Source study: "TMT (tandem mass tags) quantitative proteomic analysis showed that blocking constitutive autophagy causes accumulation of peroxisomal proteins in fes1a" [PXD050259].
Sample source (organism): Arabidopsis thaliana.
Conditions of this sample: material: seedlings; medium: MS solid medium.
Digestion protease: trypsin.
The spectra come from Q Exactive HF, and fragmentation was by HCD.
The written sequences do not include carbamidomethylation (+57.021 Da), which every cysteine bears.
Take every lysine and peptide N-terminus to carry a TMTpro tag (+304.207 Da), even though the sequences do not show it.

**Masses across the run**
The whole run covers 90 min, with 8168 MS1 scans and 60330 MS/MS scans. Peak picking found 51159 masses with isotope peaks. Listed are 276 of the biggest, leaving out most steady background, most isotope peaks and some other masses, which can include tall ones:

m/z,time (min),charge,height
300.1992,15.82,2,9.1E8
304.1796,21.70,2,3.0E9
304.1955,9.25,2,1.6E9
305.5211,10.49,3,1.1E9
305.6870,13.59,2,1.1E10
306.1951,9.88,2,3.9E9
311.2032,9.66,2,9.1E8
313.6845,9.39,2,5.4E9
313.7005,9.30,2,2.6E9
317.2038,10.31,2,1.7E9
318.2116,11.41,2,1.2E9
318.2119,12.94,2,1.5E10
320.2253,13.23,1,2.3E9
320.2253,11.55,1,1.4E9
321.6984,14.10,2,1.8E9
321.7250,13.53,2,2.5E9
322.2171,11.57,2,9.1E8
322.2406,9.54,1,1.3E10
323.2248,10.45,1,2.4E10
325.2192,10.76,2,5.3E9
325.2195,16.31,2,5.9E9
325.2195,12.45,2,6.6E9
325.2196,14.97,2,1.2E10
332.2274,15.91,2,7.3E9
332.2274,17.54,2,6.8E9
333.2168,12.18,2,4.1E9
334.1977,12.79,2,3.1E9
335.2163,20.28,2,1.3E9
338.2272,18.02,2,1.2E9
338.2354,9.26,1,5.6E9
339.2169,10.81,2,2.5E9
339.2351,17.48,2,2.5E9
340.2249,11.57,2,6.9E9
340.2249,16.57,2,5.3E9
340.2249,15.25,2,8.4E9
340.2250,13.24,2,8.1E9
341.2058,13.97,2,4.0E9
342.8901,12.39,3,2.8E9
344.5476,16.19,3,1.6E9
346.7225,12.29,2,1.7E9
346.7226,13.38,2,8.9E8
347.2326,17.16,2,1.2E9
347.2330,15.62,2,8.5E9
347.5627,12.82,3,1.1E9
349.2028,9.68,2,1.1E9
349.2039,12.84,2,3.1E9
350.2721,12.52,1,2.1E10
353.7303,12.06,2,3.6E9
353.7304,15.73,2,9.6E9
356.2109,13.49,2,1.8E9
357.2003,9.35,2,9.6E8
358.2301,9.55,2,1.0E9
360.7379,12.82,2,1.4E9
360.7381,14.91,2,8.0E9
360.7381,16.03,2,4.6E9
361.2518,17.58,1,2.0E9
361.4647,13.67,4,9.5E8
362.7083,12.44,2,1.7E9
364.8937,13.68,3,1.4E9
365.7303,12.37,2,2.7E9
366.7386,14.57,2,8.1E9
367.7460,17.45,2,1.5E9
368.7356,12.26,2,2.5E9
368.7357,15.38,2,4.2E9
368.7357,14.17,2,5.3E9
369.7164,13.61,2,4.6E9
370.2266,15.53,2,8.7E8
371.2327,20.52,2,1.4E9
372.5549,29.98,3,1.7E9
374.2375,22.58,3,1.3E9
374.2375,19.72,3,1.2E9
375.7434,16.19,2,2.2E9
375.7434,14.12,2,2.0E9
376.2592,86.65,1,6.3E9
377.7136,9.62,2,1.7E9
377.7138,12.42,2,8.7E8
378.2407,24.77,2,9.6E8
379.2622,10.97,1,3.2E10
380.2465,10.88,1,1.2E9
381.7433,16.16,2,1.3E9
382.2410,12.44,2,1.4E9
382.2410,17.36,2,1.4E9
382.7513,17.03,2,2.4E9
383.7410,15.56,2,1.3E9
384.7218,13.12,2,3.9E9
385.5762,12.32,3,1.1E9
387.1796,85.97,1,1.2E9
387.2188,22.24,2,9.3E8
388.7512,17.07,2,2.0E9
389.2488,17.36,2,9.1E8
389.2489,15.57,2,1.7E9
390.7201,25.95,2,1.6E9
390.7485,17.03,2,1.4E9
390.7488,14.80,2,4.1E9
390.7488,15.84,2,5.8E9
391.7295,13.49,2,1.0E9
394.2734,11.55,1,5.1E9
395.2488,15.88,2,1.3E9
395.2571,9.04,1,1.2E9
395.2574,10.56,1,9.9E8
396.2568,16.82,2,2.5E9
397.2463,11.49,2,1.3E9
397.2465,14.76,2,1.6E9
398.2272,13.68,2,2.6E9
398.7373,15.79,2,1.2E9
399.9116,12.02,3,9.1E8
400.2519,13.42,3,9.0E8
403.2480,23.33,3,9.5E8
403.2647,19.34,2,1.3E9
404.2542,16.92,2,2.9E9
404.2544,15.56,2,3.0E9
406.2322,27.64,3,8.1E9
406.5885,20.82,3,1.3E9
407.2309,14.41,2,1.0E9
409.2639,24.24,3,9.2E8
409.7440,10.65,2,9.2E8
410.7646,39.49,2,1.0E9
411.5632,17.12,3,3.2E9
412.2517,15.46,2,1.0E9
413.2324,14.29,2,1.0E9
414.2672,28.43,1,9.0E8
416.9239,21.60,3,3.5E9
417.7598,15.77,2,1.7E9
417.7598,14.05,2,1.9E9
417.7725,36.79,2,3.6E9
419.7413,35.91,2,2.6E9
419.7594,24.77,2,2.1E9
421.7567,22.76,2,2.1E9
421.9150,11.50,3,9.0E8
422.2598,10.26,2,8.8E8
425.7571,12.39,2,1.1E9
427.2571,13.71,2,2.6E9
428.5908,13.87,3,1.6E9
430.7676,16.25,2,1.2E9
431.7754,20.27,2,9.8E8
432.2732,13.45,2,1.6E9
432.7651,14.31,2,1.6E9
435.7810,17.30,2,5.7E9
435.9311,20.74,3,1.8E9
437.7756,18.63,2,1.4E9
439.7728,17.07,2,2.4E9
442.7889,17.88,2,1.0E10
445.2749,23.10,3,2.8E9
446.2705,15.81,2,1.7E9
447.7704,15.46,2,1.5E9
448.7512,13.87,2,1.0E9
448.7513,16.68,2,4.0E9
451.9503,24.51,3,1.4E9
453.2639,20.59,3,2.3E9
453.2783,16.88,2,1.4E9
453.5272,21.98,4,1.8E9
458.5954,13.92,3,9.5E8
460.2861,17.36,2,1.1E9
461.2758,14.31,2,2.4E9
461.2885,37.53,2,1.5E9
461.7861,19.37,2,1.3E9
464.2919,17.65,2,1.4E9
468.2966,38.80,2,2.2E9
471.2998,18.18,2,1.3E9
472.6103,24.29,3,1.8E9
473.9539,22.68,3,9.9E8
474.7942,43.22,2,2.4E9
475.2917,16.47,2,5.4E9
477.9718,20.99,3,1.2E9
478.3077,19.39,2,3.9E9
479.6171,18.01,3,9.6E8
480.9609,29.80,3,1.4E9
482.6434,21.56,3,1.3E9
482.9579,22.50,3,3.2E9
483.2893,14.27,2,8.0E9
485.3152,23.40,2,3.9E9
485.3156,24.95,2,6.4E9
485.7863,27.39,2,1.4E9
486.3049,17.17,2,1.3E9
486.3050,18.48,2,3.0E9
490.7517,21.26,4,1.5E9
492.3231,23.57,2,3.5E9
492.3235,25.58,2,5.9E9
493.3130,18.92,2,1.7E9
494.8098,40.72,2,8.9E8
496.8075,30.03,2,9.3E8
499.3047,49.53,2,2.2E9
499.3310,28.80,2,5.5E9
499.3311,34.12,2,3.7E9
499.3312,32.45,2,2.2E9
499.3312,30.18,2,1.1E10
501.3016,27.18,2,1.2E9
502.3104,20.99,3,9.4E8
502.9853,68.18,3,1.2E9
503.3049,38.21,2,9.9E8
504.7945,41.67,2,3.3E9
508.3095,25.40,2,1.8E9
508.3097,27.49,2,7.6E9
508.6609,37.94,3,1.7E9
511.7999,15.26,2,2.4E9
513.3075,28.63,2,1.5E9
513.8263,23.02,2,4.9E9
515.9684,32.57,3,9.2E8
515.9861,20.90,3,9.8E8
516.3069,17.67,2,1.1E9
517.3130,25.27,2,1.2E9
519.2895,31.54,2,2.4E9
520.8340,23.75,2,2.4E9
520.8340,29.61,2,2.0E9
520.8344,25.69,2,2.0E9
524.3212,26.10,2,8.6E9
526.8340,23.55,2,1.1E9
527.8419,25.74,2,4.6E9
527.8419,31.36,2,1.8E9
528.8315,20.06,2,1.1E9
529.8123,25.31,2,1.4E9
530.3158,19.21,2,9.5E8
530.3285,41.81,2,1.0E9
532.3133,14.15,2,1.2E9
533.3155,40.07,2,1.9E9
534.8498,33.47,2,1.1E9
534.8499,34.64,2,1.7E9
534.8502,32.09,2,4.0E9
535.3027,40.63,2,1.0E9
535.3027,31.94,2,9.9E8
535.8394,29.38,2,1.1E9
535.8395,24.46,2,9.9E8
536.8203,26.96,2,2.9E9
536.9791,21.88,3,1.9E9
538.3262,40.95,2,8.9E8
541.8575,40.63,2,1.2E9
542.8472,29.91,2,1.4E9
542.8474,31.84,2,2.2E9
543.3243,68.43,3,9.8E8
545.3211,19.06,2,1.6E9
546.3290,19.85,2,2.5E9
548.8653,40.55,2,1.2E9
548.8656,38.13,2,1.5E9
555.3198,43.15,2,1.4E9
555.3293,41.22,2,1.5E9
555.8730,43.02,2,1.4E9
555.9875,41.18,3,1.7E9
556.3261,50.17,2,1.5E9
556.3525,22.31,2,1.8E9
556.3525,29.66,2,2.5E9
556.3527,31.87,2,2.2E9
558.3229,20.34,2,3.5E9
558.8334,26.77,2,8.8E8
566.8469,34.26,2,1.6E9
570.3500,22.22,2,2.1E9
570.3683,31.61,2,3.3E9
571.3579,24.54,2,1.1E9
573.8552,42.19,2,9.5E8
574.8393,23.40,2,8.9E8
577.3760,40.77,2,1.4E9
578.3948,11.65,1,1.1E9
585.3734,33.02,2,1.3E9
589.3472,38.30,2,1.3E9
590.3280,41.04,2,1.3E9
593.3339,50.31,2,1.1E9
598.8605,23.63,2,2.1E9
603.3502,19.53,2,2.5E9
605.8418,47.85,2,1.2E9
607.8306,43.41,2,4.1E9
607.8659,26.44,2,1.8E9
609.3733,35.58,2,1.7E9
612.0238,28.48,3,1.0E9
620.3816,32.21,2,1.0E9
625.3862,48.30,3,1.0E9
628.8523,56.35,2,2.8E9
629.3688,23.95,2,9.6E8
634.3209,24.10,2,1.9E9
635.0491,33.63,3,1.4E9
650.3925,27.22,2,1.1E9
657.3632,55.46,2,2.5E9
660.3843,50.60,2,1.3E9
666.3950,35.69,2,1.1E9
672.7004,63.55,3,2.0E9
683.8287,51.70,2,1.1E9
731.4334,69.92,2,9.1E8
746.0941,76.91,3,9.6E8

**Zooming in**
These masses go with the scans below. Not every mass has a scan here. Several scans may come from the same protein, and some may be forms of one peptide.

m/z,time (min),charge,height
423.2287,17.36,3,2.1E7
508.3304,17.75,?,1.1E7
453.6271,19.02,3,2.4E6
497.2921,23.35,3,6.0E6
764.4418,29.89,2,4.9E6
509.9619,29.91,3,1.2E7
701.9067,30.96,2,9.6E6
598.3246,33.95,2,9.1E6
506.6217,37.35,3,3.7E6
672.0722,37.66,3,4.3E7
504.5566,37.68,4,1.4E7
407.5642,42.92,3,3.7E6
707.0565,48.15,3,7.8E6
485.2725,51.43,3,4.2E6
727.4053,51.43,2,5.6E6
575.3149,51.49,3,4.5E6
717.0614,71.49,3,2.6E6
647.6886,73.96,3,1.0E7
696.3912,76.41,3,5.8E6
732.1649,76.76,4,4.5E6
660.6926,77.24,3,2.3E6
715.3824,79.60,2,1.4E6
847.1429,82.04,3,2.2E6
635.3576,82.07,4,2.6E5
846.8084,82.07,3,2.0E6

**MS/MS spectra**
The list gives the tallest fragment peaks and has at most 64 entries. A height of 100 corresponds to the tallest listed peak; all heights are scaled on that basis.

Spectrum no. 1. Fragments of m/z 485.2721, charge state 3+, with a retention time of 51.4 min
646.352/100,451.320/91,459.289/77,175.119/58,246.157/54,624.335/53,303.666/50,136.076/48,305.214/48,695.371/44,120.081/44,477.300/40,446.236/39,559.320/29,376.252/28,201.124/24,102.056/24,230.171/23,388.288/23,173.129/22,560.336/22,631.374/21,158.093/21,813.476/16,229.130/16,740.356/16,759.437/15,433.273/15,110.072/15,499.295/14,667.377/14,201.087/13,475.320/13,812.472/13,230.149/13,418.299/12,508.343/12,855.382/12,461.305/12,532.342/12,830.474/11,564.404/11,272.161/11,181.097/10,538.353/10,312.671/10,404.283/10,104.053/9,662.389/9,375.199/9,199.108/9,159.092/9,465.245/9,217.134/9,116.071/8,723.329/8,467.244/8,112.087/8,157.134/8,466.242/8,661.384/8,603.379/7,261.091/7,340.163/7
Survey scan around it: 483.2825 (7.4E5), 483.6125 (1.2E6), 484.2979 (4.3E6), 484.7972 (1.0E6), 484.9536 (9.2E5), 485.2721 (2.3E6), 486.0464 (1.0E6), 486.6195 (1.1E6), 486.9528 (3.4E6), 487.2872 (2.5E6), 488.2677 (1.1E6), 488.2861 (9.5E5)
Identified fragments: y1 +R at 175.119, y2 +A at 246.157, y3 +E at 375.199, y4 +A at 446.236, y5 +L at 559.320, y6 +S at 646.352, y7 +L at 759.437, y8 +A at 830.474, b1 +A at 376.252, b2 +T at 477.300, b3 +M(ox) at 624.335, b4 +A at 695.371, y1-NH3 at 158.093, y2-NH3 at 229.130, b2-H2O at 459.289, b3-CH4SO at 560.336, b4-CH4SO at 631.374, a4 at 667.377, int. LS-CO at 173.129, int. AE at 201.087, int. LS at 201.124, int. ALS at 272.161, immonium E at 102.056, immonium M at 104.053, immonium R-NH3 at 112.087, cleaved tag at 305.214
Best match: ATM(ox)ALSLAEAR
Estimated confidence: near certain, 99%
Not ruled out: -

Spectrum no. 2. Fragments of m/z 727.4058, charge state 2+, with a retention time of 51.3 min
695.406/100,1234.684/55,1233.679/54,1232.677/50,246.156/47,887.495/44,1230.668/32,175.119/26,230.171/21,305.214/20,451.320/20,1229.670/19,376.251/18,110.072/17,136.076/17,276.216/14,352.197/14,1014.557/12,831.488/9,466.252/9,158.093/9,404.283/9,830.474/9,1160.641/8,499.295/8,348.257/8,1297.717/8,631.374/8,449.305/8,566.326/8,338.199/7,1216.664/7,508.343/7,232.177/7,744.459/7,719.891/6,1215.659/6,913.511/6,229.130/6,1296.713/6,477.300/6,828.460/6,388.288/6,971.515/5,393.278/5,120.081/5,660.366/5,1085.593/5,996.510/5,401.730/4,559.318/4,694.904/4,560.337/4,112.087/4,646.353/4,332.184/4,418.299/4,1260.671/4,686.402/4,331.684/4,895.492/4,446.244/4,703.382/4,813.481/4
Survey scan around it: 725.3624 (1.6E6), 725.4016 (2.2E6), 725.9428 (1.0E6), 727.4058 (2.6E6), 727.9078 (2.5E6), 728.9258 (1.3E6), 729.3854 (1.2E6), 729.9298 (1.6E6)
Same neutral mass as scan 1, at another charge and at about the same time. The peaks in common include that scan's b1, b2, y1, y2, y5, y6 and y8.
Identified fragments: y1 +R at 175.119, y2 +A at 246.156, y5 +LAE at 559.318, y6 +S at 646.353, y8 +AL at 830.474, b1 +A at 376.251, b2 +T at 477.300, b6 at 895.492, y1-NH3 at 158.093, y2-NH3 at 229.130, y9-CH4SO at 913.511, y10-CH4SO at 1014.557, b3-CH4SO at 560.337, b4-CH4SO at 631.374, b5-CH4SO at 744.459, b6-CH4SO at 831.488, a1 at 348.257, a2 at 449.305, precursor-CH4SO^2 at 695.406, immonium R-NH3 at 112.087, cleaved tag at 305.214
Best match: ATM(ox)ALSLAEAR
Estimated confidence: near certain, 99%
Not ruled out: -

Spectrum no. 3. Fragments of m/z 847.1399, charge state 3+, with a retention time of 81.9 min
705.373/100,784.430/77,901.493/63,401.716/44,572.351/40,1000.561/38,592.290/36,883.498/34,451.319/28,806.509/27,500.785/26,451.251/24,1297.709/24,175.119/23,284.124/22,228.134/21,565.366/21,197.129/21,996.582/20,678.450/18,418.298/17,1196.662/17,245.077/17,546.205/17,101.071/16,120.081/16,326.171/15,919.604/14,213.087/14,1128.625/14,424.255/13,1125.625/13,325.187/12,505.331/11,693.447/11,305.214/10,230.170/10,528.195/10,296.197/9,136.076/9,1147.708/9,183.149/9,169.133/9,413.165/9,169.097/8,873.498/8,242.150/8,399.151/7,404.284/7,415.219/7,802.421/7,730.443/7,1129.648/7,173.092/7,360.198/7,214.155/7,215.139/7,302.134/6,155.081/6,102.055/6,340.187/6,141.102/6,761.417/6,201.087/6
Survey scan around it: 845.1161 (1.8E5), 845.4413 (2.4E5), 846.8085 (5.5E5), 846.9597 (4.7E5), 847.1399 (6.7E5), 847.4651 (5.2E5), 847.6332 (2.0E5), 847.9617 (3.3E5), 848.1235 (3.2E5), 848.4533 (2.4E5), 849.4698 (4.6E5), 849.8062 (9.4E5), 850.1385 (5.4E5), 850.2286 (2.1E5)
Identified fragments: y1 +R at 175.119, y3 +GQ at 360.198, y5 +IV at 572.351, y7 +PD at 784.430, y8 +V at 883.498, y9 +L at 996.582, y10 +E at 1125.625, y11 +A at 1196.662, y12 +T at 1297.709, b3 +DGD at 592.290, b4 +L at 705.373, b5 +P at 802.421, b6 +V at 901.493, b7 +V at 1000.561, b8 +Q at 1128.625, y14-NH3^2 at 761.417, a6 at 873.498, int. TA-H2O at 155.081, int. PV-CO at 169.133, int. TA at 173.092, int. PV at 197.129, int. AE at 201.087, int. PD at 213.087, int. QI-CO at 214.155, int. IT at 215.139, int. VQ at 228.134, int. QI at 242.150, int. TAE-H2O at 284.124, int. PVV at 296.197, int. TAE at 302.134, int. DLP at 326.171, int. ITAE at 415.219, int. PVVQ at 424.255, immonium Q at 101.071, immonium E at 102.055, cleaved tag at 305.214
Best match: DGDLPVVQITAELVPDIVGQR selected as M+1
Estimated confidence: near certain, 99%
Not ruled out: -

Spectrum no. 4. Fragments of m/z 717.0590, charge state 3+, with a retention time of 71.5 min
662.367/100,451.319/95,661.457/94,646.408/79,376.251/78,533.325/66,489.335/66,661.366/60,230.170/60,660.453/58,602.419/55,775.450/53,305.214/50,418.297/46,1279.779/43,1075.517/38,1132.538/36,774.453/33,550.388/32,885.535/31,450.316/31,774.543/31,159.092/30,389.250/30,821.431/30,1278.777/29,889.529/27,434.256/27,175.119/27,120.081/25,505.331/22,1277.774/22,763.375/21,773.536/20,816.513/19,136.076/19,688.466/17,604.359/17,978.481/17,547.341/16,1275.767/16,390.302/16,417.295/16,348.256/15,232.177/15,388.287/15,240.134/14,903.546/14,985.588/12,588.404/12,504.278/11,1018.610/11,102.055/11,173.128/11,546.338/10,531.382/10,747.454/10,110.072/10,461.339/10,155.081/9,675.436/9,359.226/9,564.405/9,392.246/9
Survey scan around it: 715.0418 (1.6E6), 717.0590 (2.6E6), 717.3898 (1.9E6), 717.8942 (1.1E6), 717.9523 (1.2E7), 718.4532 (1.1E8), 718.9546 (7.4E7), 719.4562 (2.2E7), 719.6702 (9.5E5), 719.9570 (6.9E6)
Identified fragments: y1 +R at 175.119, y3 +TL at 389.250, y4 +D at 504.278, y6 +CV at 763.375, y9 +PSQ at 1075.517, y10 +G at 1132.538, b1 +E at 434.256, b2 +V at 533.325, b3 +I at 646.408, b5 +AV at 816.513, b6 +S at 903.546, b6-H2O at 885.535, a2 at 505.331, immonium E at 102.055, cleaved tag at 305.214
Best match: EVIAVSIGPSQCVDTLR selected as M+1
Estimated confidence: near certain, 99%
Not ruled out: -

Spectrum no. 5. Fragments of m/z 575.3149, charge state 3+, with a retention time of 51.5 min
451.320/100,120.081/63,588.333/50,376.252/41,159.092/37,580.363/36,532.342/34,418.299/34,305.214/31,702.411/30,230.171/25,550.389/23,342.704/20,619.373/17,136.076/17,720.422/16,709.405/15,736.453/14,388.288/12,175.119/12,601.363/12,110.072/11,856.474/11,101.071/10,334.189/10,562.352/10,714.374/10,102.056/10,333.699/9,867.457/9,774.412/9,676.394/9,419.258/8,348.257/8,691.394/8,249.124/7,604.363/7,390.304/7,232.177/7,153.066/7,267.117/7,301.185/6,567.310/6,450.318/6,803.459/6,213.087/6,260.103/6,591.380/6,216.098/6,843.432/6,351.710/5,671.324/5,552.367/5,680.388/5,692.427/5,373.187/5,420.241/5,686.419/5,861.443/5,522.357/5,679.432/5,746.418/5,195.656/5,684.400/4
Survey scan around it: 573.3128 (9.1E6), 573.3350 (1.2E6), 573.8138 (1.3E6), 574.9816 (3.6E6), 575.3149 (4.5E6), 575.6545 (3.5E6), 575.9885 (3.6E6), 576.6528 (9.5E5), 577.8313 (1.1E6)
Identified fragments: y1 +K at 451.320, y2 +E at 580.363, y3 +E at 709.405, y4 +F at 856.474, b1 +L at 418.299, b2 +N at 532.342, b3 +S at 619.373, b4 +T at 720.422, b5 +M(ox) at 867.457, y2-H2O at 562.352, y3-H2O at 691.394, b3-H2O at 601.363, b4-H2O at 702.411, b5-CH4SO at 803.459, a1 at 390.304, a3 at 591.380, a4 at 692.427, immonium E at 102.056, immonium F at 120.081, cleaved tag at 305.214
Best match: LNSTM(ox)FEEK selected as M+1
Estimated confidence: near certain, 99%
Not ruled out: -

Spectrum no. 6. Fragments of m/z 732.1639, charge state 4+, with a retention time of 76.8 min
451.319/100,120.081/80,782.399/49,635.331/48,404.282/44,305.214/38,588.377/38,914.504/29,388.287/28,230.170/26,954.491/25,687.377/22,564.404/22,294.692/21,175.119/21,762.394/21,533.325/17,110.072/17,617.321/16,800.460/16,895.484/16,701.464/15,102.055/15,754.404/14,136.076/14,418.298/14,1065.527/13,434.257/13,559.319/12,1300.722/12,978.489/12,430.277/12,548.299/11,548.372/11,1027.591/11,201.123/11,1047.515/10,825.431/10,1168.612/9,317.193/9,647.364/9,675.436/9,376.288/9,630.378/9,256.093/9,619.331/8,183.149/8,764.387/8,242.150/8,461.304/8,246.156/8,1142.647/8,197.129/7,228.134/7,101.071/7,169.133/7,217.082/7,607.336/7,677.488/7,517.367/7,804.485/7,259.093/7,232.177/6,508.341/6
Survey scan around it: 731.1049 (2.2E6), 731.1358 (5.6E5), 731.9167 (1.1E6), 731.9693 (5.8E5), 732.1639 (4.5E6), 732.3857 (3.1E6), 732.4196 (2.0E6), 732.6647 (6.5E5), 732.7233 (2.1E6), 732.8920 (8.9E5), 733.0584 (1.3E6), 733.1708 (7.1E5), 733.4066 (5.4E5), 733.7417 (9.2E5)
Identified fragments: y1 +K at 451.319, y2 +H at 588.377, y2^2 at 294.692, y3 +L at 701.464, b1 +V at 404.282, b2 +E at 533.325, b3 +N at 647.364, b4 +D at 762.394, a1 at 376.288, int. ELK at 675.436, immonium E at 102.055, immonium H at 110.072, cleaved tag at 305.214
Best match: VENDTDSLEELKELLHK selected as M+1
Estimated confidence: near certain, 99%
Not ruled out: -

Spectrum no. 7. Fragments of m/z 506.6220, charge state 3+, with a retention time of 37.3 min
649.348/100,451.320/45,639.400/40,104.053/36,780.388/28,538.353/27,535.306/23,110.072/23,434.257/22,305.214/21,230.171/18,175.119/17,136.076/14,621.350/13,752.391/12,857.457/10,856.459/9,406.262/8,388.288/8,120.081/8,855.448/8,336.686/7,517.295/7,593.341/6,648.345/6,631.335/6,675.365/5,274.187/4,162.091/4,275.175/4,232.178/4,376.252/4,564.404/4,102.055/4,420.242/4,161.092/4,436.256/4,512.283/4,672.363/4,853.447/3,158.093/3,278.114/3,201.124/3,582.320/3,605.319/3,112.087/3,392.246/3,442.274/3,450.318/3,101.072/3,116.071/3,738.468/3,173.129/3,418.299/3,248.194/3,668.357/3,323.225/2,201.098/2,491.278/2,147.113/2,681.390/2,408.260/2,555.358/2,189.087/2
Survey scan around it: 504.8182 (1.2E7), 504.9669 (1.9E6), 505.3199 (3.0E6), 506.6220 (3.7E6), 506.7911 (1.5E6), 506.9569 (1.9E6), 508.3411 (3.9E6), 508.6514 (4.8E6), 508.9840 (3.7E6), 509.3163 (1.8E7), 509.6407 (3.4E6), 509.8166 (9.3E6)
Identified fragments: y1 +K at 451.320, y2 +S at 538.353, y3 +T at 639.400, y4 +V at 738.468, b1 +E at 434.257, b2 +T at 535.306, b3 +N at 649.348, b4 +M at 780.388, b2-H2O at 517.295, b3-H2O at 631.335, a1 at 406.262, a3 at 621.350, a4 at 752.391, int. TS-CO at 161.092, int. VT-CO at 173.129, int. TS at 189.087, int. VT at 201.124, immonium E at 102.055, immonium M at 104.053, cleaved tag at 305.214
Best match: ETNMVTSK
Estimated confidence: near certain, 99%
Not ruled out: -

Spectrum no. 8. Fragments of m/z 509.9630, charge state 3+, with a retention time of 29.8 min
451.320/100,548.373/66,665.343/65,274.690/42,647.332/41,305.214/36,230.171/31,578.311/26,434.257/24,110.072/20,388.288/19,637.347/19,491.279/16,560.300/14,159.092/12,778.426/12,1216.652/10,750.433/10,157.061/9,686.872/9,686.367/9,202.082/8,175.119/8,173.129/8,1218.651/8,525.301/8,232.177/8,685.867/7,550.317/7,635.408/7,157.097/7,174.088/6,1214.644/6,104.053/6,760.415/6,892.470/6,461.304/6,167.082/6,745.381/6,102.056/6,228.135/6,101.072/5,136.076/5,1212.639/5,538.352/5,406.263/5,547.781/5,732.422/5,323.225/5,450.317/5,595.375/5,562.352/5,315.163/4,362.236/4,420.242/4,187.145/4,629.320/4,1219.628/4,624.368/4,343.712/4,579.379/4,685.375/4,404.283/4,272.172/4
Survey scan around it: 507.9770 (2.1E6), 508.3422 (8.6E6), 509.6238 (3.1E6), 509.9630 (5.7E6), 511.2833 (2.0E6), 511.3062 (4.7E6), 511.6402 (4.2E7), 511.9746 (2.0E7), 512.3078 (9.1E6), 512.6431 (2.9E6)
Identified fragments: y1 +K at 451.320, y2 +P at 548.373, y2^2 at 274.690, y3 +S at 635.408, b1 +E at 434.257, b2 +G at 491.279, b3 +S at 578.311, b4 +S at 665.343, b5 +L at 778.426, b6 +N at 892.470, y4-NH3 at 732.422, b3-H2O at 560.300, b4-H2O at 647.332, b5-H2O at 760.415, a1 at 406.263, a3 at 550.317, a4 at 637.347, a5 at 750.433, int. NS-CO at 174.088, int. NS at 202.082, int. LN at 228.135, immonium E at 102.056, cleaved tag at 305.214
Best match: EGSSLNSPK selected as M+1
Estimated confidence: near certain, 99%
Not ruled out: -

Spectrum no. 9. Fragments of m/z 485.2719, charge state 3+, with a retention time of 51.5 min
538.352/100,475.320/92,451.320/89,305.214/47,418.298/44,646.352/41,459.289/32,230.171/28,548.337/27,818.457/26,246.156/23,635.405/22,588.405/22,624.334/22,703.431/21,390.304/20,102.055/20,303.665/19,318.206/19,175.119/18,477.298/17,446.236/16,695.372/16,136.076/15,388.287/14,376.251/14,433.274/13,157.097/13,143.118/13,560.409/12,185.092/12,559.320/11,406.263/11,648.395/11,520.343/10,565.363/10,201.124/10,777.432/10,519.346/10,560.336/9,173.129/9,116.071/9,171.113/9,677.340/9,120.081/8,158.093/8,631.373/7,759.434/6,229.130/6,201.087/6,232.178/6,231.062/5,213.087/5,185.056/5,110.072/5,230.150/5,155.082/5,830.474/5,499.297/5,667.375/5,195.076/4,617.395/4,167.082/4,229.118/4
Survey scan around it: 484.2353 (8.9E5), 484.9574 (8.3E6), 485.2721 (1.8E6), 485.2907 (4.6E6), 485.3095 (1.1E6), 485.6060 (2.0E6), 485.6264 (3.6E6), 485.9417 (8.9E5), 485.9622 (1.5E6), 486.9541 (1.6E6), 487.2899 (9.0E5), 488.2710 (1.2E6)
Same precursor as scan 1 and at about the same time. The peaks in common include scan 1's b4, y1, y2, y4, y5, y6, y7 and y8.
Identified fragments: y1 +R at 175.119, y2 +A at 246.156, y4 +AE at 446.236, y5 +L at 559.320, y6 +S at 646.352, y7 +L at 759.434, y8 +A at 830.474, b1 +A at 376.251, b2 +T at 477.298, b3 +M(ox) at 624.334, b4 +A at 695.372, y1-NH3 at 158.093, y2-NH3 at 229.130, b2-H2O at 459.289, b3-CH4SO at 560.336, b4-CH4SO at 631.373, a4 at 667.375, immonium E at 102.055, cleaved tag at 305.214
Best match: ATM(ox)ALSLAEAR
Estimated confidence: near certain, 99%
Not ruled out: -
Another precursor seems to contribute: LGLDDPSK/3 at m/z 484.96, with y1 at 451.320, b2 at 475.320, y2 at 538.352, b3 at 588.405, y3 at 635.405, b4 at 703.431, b5 at 818.457

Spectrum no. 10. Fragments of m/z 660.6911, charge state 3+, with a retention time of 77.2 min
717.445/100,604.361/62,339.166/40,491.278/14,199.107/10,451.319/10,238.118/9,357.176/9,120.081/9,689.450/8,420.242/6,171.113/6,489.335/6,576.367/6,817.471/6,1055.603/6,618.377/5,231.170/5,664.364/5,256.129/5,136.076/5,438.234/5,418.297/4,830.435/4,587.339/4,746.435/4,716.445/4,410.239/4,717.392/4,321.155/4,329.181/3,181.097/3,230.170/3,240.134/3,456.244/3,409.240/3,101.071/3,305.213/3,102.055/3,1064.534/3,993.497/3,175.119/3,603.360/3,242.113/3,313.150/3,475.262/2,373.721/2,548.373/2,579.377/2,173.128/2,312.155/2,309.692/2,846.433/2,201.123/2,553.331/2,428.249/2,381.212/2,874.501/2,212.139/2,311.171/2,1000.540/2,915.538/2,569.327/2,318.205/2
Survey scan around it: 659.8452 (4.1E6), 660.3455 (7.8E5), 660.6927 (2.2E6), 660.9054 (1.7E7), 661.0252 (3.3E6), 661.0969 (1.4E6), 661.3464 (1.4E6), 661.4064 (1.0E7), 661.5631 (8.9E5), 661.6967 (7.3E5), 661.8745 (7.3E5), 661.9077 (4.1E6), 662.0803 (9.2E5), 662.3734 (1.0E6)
Identified fragments: y1 +R at 175.119, y4 +ATQ at 475.262, y6 +LE at 717.392, y7 +E at 846.433, y8 +F at 993.497, y9 +A at 1064.534, b1 +L at 418.297, b2 +A at 489.335, b3 +E at 618.377, b4 +Q at 746.435, b5 +A at 817.471, immonium Q at 101.071, immonium E at 102.055, immonium F at 120.081, cleaved tag at 305.213
Best match: LAEQAVAFELEATQR
Estimated confidence: very likely, 90%
Not ruled out: -

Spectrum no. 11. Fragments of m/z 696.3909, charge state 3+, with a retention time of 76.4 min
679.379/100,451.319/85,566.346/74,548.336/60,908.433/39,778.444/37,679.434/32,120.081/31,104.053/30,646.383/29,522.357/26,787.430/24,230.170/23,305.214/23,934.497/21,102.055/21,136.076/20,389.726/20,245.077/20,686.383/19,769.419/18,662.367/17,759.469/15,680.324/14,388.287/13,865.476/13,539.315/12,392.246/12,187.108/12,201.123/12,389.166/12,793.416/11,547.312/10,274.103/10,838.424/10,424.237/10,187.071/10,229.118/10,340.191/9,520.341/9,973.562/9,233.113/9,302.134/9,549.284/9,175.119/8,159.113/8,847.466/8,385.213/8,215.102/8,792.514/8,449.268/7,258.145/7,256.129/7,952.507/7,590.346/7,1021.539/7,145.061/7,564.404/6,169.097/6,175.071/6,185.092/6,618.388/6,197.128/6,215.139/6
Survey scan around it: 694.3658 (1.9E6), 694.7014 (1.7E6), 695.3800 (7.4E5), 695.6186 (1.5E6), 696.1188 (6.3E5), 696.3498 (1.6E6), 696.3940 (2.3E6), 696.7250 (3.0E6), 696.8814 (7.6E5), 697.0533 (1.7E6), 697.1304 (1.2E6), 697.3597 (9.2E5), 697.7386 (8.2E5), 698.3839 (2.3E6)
Identified fragments: y1 +K at 451.319, y2 +D at 566.346, y3 +I at 679.434, y4 +L at 792.514, b1 +S at 392.246, b2 +G at 449.268, b3 +V at 548.336, b4 +M at 679.379, b5 +V at 778.444, b6 +S at 865.476, b7 +S at 952.507, b6-H2O at 847.466, b7-H2O at 934.497, a3 at 520.341, int. VS-CO at 159.113, int. VS-H2O at 169.097, int. SS at 175.071, int. VS at 187.108, int. ID-CO at 201.123, int. VD at 215.102, int. ID at 229.118, int. DE at 245.077, int. SVD at 302.134, int. SSVD at 389.166, immonium E at 102.055, immonium M at 104.053, cleaved tag at 305.214
Best match: SGVMVSSVDELIDK
Estimated confidence: near certain, 99%
Not ruled out: -

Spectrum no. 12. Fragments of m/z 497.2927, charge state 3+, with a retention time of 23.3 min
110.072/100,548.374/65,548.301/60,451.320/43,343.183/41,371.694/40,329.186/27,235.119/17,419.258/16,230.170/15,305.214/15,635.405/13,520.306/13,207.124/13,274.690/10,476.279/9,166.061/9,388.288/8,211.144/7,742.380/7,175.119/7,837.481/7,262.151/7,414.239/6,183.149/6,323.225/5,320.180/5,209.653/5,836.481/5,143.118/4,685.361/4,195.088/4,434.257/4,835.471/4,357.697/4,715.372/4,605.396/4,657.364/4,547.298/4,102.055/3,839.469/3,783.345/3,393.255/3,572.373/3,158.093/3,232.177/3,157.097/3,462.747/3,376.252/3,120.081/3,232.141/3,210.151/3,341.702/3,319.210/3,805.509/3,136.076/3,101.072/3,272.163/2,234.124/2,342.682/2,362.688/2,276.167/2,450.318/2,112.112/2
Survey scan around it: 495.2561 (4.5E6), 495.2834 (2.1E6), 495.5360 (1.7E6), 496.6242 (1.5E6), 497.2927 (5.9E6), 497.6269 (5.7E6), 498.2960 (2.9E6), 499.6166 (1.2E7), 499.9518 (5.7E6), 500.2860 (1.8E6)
Identified fragments: y1 +K at 451.320, y2 +P at 548.374, y2^2 at 274.690, y3 +S at 635.405, y5 +GI at 805.509, b1 +N at 419.258, b2 +E at 548.301, b3 +H at 685.361, b3^2 at 343.183, b4 +G at 742.380, b4^2 at 371.694, b4-H2O^2 at 362.688, b6-H2O^2 at 462.747, a2 at 520.306, a3 at 657.364, int. HG at 195.088, immonium E at 102.055, immonium H at 110.072, cleaved tag at 305.214
Best match: NEHGISPK
Estimated confidence: near certain, 99%
Not ruled out: -

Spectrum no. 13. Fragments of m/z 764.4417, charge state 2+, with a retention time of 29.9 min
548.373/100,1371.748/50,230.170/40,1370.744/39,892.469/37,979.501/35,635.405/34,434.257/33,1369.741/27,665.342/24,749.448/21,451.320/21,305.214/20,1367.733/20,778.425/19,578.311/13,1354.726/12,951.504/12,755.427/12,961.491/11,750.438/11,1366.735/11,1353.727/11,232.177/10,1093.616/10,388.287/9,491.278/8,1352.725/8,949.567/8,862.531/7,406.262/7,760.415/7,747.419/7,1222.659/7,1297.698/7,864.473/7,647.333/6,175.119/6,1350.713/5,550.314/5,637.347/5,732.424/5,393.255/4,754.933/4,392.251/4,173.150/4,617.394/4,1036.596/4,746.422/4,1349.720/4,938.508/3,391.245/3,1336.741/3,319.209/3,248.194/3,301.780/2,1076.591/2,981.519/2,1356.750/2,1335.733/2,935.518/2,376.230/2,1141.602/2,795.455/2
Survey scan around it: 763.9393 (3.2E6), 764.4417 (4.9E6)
Identified fragments: y1 +K at 451.320, y2 +P at 548.373, y3 +S at 635.405, y4 +N at 749.448, y5 +L at 862.531, y6 +S at 949.567, y7 +S at 1036.596, y8 +G at 1093.616, b1 +E at 434.257, b2 +G at 491.278, b3 +S at 578.311, b4 +S at 665.342, b5 +L at 778.425, b6 +N at 892.469, b7 +S at 979.501, y3-H2O at 617.394, y4-NH3 at 732.424, y8-NH3 at 1076.591, b4-H2O at 647.333, b5-H2O at 760.415, b7-H2O at 961.491, a1 at 406.262, a3 at 550.314, a4 at 637.347, a6 at 864.473, a7 at 951.504, precursor-H2O^2 at 754.933, precursor-NH3^2 at 755.427, cleaved tag at 305.214
Best match: EGSSLNSPK selected as M+1
Estimated confidence: near certain, 99%
Not ruled out: -

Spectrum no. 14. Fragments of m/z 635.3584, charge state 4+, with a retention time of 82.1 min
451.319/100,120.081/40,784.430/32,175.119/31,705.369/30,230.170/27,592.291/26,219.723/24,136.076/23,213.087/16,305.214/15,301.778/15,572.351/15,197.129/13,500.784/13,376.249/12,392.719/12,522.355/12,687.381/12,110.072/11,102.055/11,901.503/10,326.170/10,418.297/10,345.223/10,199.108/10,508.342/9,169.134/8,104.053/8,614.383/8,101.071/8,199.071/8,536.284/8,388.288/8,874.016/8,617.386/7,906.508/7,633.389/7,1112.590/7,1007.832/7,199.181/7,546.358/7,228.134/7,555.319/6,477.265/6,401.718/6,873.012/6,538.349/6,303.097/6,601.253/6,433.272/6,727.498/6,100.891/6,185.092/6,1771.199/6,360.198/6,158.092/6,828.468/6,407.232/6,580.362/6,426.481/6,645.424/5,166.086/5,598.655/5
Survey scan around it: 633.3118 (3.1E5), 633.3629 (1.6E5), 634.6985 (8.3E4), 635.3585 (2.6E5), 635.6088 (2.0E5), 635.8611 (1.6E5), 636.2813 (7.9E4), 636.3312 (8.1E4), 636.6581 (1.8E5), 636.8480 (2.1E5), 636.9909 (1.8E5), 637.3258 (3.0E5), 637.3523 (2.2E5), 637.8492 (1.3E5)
Identified fragments: y1 +R at 175.119, y3 +GQ at 360.198, y5 +IV at 572.351, y6 +D at 687.381, y7 +P at 784.430, y7^2 at 392.719, b2 +DG at 477.265, b3 +D at 592.291, b4 +L at 705.369, b6 +PV at 901.503, y1-NH3 at 158.092, y5-NH3 at 555.319, int. DLP at 326.170, immonium Q at 101.071, immonium E at 102.055, cleaved tag at 305.214
Best match: DGDLPVVQITAELVPDIVGQR
Estimated confidence: very likely, 90%
Not ruled out: -

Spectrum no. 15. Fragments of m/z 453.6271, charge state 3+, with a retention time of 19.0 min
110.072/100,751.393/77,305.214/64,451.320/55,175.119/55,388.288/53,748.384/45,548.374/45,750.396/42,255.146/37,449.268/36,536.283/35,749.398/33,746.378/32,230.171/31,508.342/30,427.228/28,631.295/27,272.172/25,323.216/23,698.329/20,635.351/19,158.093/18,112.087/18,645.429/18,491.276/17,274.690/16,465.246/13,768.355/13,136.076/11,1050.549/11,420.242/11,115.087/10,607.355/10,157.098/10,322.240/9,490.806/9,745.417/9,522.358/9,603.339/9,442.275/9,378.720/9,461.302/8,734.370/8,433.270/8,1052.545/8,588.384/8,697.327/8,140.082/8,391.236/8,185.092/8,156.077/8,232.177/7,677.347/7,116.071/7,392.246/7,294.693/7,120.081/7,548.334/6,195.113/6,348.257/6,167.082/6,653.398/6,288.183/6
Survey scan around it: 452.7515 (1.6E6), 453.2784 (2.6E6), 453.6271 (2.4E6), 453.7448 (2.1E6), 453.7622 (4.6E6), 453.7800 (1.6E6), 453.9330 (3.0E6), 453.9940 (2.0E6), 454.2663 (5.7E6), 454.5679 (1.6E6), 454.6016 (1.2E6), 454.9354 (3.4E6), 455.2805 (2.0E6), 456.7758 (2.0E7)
Identified fragments: none
Best match: unassigned

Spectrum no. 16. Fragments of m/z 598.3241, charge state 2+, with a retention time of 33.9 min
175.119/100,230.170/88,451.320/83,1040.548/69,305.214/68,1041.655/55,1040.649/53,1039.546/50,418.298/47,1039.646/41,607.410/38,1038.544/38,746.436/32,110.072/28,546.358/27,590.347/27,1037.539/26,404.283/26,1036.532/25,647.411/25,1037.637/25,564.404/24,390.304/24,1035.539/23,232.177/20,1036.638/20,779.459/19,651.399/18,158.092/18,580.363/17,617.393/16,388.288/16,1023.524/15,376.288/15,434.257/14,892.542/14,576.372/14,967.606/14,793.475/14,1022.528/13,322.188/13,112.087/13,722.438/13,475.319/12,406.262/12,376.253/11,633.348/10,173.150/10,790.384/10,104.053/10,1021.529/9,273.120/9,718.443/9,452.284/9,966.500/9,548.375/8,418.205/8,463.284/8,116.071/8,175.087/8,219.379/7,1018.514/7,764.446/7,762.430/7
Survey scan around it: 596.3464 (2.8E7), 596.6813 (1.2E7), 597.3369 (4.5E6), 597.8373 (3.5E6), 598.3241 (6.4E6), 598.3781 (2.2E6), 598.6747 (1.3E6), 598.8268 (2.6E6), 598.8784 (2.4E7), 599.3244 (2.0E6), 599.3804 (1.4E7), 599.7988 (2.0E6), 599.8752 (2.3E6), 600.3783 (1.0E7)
Identified fragments: y1 +R at 175.119, y4 +GAD at 418.205, y8 at 790.384, b1 +T at 406.262, b2 +G at 463.284, b3 +L at 576.372, b4 +A at 647.411, b8 at 1021.529, y1-NH3 at 158.092, y2-NH3 at 273.120, a3 at 548.375, immonium M at 104.053, immonium R-NH3 at 112.087, cleaved tag at 305.214
Best match: TGLAMGADR
Estimated confidence: near certain, 99%
Not ruled out: -

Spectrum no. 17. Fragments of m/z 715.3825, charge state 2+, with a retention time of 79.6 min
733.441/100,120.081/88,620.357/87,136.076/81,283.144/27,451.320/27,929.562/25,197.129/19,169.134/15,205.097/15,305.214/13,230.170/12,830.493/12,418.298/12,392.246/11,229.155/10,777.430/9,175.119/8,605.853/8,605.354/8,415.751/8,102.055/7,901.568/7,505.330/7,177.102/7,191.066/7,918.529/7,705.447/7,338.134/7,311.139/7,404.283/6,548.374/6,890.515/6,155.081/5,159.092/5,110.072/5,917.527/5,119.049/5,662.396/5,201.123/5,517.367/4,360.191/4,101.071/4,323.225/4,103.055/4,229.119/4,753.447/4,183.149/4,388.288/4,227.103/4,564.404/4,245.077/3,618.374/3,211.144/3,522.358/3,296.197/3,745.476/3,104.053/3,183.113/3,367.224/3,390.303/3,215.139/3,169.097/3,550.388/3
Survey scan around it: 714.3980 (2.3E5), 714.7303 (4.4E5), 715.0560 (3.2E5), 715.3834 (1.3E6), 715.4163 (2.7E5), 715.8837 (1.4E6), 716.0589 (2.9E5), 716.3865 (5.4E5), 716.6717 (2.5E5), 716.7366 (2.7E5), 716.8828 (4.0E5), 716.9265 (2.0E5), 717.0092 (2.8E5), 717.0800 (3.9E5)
Identified fragments: y2 +GD at 191.066, y3 +F at 338.134, b1 +S at 392.246, b2 +L at 505.330, b3 +D at 620.357, b4 +L at 733.441, b5 +P at 830.493, b6 +V at 929.562, a4 at 705.447, a6 at 901.568, int. PV-CO at 169.134, int. FG-CO at 177.102, int. LP-CO at 183.149, int. PV at 197.129, int. LD-CO at 201.123, int. FG at 205.097, int. LP at 211.144, int. LD at 229.119, int. YF-CO at 283.144, int. YF at 311.139, int. PVY at 360.191, immonium F at 120.081, immonium Y at 136.076, cleaved tag at 305.214
Best match: SLDLPVYFGD
Estimated confidence: near certain, 99%
Not ruled out: -

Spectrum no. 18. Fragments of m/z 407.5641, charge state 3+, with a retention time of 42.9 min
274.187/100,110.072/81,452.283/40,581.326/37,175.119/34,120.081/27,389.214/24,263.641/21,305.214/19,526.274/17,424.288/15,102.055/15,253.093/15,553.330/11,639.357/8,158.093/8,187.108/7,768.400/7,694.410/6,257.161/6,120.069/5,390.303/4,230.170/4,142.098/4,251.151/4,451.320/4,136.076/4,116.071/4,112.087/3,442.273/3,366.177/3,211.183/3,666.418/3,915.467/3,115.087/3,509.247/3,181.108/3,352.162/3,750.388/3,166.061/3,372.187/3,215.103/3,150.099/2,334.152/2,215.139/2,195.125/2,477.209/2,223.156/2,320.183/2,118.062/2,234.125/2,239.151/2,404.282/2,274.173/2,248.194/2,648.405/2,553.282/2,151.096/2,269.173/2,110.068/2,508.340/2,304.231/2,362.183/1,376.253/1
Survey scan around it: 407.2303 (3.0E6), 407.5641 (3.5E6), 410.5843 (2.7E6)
Identified fragments: y1 +R at 175.119, y2 +V at 274.187, y3 +D at 389.214, y4 +H at 526.274, y4^2 at 263.641, y5 +L at 639.357, y5^2 at 320.183, y6 +E at 768.400, b1 +F at 452.283, b2 +E at 581.326, b3 +L at 694.410, y1-NH3 at 158.093, y2-NH3 at 257.161, y3-NH3 at 372.187, y4-NH3 at 509.247, y6-H2O at 750.388, a1 at 424.288, a2 at 553.330, a3 at 666.418, int. DV-CO at 187.108, int. DV at 215.103, int. LH-CO at 223.156, int. LH at 251.151, int. HD at 253.093, int. HDV at 352.162, int. LHD at 366.177, immonium E at 102.055, immonium H at 110.072, immonium R-NH3 at 112.087, immonium F at 120.081, cleaved tag at 305.214
Best match: FELHDVR selected as M+1
Estimated confidence: near certain, 99%
Not ruled out: -

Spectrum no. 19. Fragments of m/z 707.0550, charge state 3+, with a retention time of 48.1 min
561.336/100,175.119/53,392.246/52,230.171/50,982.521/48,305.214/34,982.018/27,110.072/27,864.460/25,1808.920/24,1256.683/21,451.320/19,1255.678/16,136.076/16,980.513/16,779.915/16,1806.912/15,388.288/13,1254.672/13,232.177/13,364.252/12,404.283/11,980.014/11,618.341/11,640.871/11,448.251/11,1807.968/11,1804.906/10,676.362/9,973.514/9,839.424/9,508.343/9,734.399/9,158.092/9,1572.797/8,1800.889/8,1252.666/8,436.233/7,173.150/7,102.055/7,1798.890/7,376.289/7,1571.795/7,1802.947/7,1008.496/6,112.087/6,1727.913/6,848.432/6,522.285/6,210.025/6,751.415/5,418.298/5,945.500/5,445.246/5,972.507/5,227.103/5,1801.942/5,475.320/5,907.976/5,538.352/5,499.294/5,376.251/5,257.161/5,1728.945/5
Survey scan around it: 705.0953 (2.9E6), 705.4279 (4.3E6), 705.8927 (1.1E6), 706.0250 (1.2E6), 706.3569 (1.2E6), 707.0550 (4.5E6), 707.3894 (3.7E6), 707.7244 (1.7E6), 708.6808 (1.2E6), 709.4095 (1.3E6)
Identified fragments: y1 +R at 175.119, y4 +SSV at 448.251, y5 +L at 561.336, y6 +D at 676.362, y7 +Y at 839.424, y10^2 +TEK at 751.415, y12 +PE at 1727.913, y12^2 at 864.460, b1 +S at 392.246, b3 +PE at 618.341, b5 +TE at 848.432, b6^2 +K at 640.871, b8^2 +YD at 779.915, y1-NH3 at 158.092, y2-NH3 at 257.161, a1 at 364.252, immonium E at 102.055, immonium R-NH3 at 112.087, immonium Y at 136.076, cleaved tag at 305.214
Best match: SPETEKYDLSSVR
Estimated confidence: near certain, 99%
Not ruled out: -

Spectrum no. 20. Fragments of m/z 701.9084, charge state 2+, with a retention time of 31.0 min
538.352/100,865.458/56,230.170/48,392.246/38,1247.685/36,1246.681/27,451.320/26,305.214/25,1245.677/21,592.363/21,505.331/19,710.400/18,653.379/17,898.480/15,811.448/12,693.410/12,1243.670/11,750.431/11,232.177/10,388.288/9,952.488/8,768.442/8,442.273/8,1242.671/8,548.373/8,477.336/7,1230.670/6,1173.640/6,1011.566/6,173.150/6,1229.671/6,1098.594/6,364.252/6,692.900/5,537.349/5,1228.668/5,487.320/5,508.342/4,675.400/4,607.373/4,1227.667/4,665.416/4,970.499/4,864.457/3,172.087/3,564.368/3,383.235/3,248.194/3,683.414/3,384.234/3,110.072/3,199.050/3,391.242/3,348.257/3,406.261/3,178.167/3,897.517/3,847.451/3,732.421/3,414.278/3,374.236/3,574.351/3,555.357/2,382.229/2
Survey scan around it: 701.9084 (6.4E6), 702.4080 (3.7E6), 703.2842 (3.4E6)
Identified fragments: y1 +K at 451.320, y2 +S at 538.352, y3 +D at 653.379, y4 +G at 710.400, y5 +T at 811.448, y6 +S at 898.480, y7 +I at 1011.566, b1 +S at 392.246, b2 +I at 505.331, b3 +S at 592.363, b4 +T at 693.410, b5 +G at 750.431, b6 +D at 865.458, b7 +S at 952.488, b2-H2O at 487.320, b3-H2O at 574.351, b4-H2O at 675.400, b5-H2O at 732.421, b6-H2O at 847.451, a1 at 364.252, a2 at 477.336, a3 at 564.368, a4 at 665.416, precursor-H2O^2 at 692.900, cleaved tag at 305.214
Best match: SISTGDSK
Estimated confidence: likely, 70%
Not ruled out: -

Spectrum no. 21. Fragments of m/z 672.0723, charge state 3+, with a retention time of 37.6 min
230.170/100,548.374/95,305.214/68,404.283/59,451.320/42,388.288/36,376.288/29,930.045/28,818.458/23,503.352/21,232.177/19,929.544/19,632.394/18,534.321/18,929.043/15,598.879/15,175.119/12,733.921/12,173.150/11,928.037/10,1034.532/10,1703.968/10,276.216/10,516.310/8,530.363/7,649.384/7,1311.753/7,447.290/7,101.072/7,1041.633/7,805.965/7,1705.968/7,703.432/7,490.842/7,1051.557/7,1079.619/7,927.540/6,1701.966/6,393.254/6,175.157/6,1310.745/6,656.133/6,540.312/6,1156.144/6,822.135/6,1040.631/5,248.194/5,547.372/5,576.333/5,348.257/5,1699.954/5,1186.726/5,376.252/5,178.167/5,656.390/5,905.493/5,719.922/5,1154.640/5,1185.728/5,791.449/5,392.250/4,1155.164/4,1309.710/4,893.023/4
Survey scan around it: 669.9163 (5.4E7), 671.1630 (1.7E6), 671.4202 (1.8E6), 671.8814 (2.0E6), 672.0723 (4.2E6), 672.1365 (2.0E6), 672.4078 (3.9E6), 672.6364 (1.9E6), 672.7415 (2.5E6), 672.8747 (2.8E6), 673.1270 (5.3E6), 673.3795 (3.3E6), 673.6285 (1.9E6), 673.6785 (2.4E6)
Identified fragments: y1 +K at 451.320, y2 +P at 548.374, y3^2 +K at 490.842, y5^2 +SE at 598.879, y6^2 +D at 656.390, y9^2 +VEA at 805.965, b1 +V at 404.283, b2 +V at 503.352, b3 +E at 632.394, b4 +A at 703.432, b5 +D at 818.458, b6 +S at 905.493, b7 +E at 1034.532, b8^2 +K at 733.921, y2-H2O at 530.363, a1 at 376.288, int. SEK at 649.384, cleaved tag at 305.214
Best match: VVEADSEKPK
Estimated confidence: near certain, 99%
Not ruled out: -

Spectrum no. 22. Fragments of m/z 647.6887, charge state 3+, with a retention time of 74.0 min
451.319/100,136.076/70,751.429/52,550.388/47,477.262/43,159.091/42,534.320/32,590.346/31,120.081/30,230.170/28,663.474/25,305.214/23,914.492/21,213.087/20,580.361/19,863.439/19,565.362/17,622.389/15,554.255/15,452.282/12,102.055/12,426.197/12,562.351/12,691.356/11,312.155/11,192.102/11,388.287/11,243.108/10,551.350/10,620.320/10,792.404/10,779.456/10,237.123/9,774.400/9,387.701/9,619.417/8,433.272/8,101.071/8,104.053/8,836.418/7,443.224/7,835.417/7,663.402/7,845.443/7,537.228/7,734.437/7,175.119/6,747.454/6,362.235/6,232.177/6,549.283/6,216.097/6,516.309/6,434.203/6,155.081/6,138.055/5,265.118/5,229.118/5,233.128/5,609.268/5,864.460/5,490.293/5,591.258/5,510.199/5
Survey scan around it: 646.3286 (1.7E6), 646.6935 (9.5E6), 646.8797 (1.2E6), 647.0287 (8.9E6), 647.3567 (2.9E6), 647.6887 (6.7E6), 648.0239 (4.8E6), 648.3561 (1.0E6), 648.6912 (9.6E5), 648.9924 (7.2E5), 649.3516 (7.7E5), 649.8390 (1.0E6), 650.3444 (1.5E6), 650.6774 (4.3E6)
Identified fragments: y1 +K at 451.319, y2 +N at 565.362, y4 +DV at 779.456, b2 +DE at 549.283, b3 +A at 620.320, b4 +A at 691.356, b5 +T at 792.404, b6 +A at 863.439, b5-H2O at 774.400, immonium E at 102.055, immonium W at 159.091, cleaved tag at 305.214
Best match: DEAATAWLDVNK
Estimated confidence: near certain, 99%
Not ruled out: -

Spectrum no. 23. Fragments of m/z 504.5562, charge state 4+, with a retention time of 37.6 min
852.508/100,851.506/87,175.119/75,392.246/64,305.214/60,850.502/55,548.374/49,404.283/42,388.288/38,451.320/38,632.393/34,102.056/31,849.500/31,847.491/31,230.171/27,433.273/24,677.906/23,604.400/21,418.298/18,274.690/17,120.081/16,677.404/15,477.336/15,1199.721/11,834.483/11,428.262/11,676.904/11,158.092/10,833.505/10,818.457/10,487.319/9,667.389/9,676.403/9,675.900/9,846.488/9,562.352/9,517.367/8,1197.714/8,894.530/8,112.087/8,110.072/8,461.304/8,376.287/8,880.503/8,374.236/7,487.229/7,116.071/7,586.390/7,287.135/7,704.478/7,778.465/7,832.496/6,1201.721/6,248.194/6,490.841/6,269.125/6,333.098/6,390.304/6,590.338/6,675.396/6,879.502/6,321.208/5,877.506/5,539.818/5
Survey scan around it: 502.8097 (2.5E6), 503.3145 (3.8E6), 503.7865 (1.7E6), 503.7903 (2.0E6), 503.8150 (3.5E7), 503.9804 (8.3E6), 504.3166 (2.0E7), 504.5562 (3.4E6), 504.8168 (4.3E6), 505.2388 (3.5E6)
Identified fragments: y1 +K at 451.320, y2 +P at 548.374, y2^2 at 274.690, y3^2 +K at 490.841, b1 +V at 404.283, b3 +VE at 632.393, b5 +AD at 818.457, a1 at 376.287, a3 at 604.400, immonium E at 102.056, cleaved tag at 305.214
Best match: VVEADSEKPK selected as M+1
Estimated confidence: near certain, 99%
Not ruled out: -

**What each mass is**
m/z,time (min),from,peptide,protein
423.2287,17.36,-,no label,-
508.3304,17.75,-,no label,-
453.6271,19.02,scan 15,no label,-
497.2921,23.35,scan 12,NEHGISPK,PCMP-H66
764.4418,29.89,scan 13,EGSSLNSPK selected as M+1,KEA1
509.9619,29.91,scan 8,EGSSLNSPK selected as M+1,KEA1
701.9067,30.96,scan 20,SISTGDSK (uncertain),-
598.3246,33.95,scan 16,TGLAMGADR,ETFB
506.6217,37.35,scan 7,ETNMVTSK,PCMP-H66
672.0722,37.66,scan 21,VVEADSEKPK,KEA1
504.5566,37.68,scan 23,VVEADSEKPK selected as M+1,KEA1
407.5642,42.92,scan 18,FELHDVR selected as M+1,KEA1
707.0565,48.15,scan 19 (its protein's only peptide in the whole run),SPETEKYDLSSVR,4CL2 (rests on one peptide)
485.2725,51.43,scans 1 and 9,ATM(ox)ALSLAEAR,KEA1 (or a close relative)
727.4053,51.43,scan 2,ATM(ox)ALSLAEAR,KEA1 (or a close relative)
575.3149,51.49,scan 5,LNSTM(ox)FEEK selected as M+1,KEA1 (or a close relative)
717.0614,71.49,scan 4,EVIAVSIGPSQCVDTLR selected as M+1,ETFB
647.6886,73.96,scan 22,DEAATAWLDVNK,KEA1
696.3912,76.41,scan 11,SGVMVSSVDELIDK,ETFB
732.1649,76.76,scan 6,VENDTDSLEELKELLHK selected as M+1,KEA1
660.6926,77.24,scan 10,LAEQAVAFELEATQR,KEA1 (or a close relative)
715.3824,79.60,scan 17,SLDLPVYFGD,KEA1 (or a close relative)
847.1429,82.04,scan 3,DGDLPVVQITAELVPDIVGQR selected as M+1,KEA1
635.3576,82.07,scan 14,DGDLPVVQITAELVPDIVGQR,KEA1
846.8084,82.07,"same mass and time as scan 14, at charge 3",DGDLPVVQITAELVPDIVGQR,KEA1

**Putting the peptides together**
- Scans 1, 2, 3, 5, 6, 8, 9, 10, 13, 14, 17, 18, 21, 22 and 23: 10 peptides of K(+) efflux antiporter 1, chloroplastic (KEA1, Q9ZTZ7). These scans cover residues 134-150, 160-168, 181-192, 214-224, 322-336, 395-415, 440-449, 466-474, 976-982 and 1036-1045 of its 1193 residues. 4 of the peptides could also come from a close relative.
- Scans 4, 11 and 16: 3 peptides of Electron transfer flavoprotein subunit beta, mitochondrial (ETFB, Q9LSW8). These scans cover residues 57-82 and 230-243 of its 251 residues.
- Scans 7 and 12: 2 peptides of Pentatricopeptide repeat-containing protein At2g15690, mitochondrial (PCMP-H66, Q9ZQE5). These scans cover residues 365-372 and 454-461 of its 579 residues.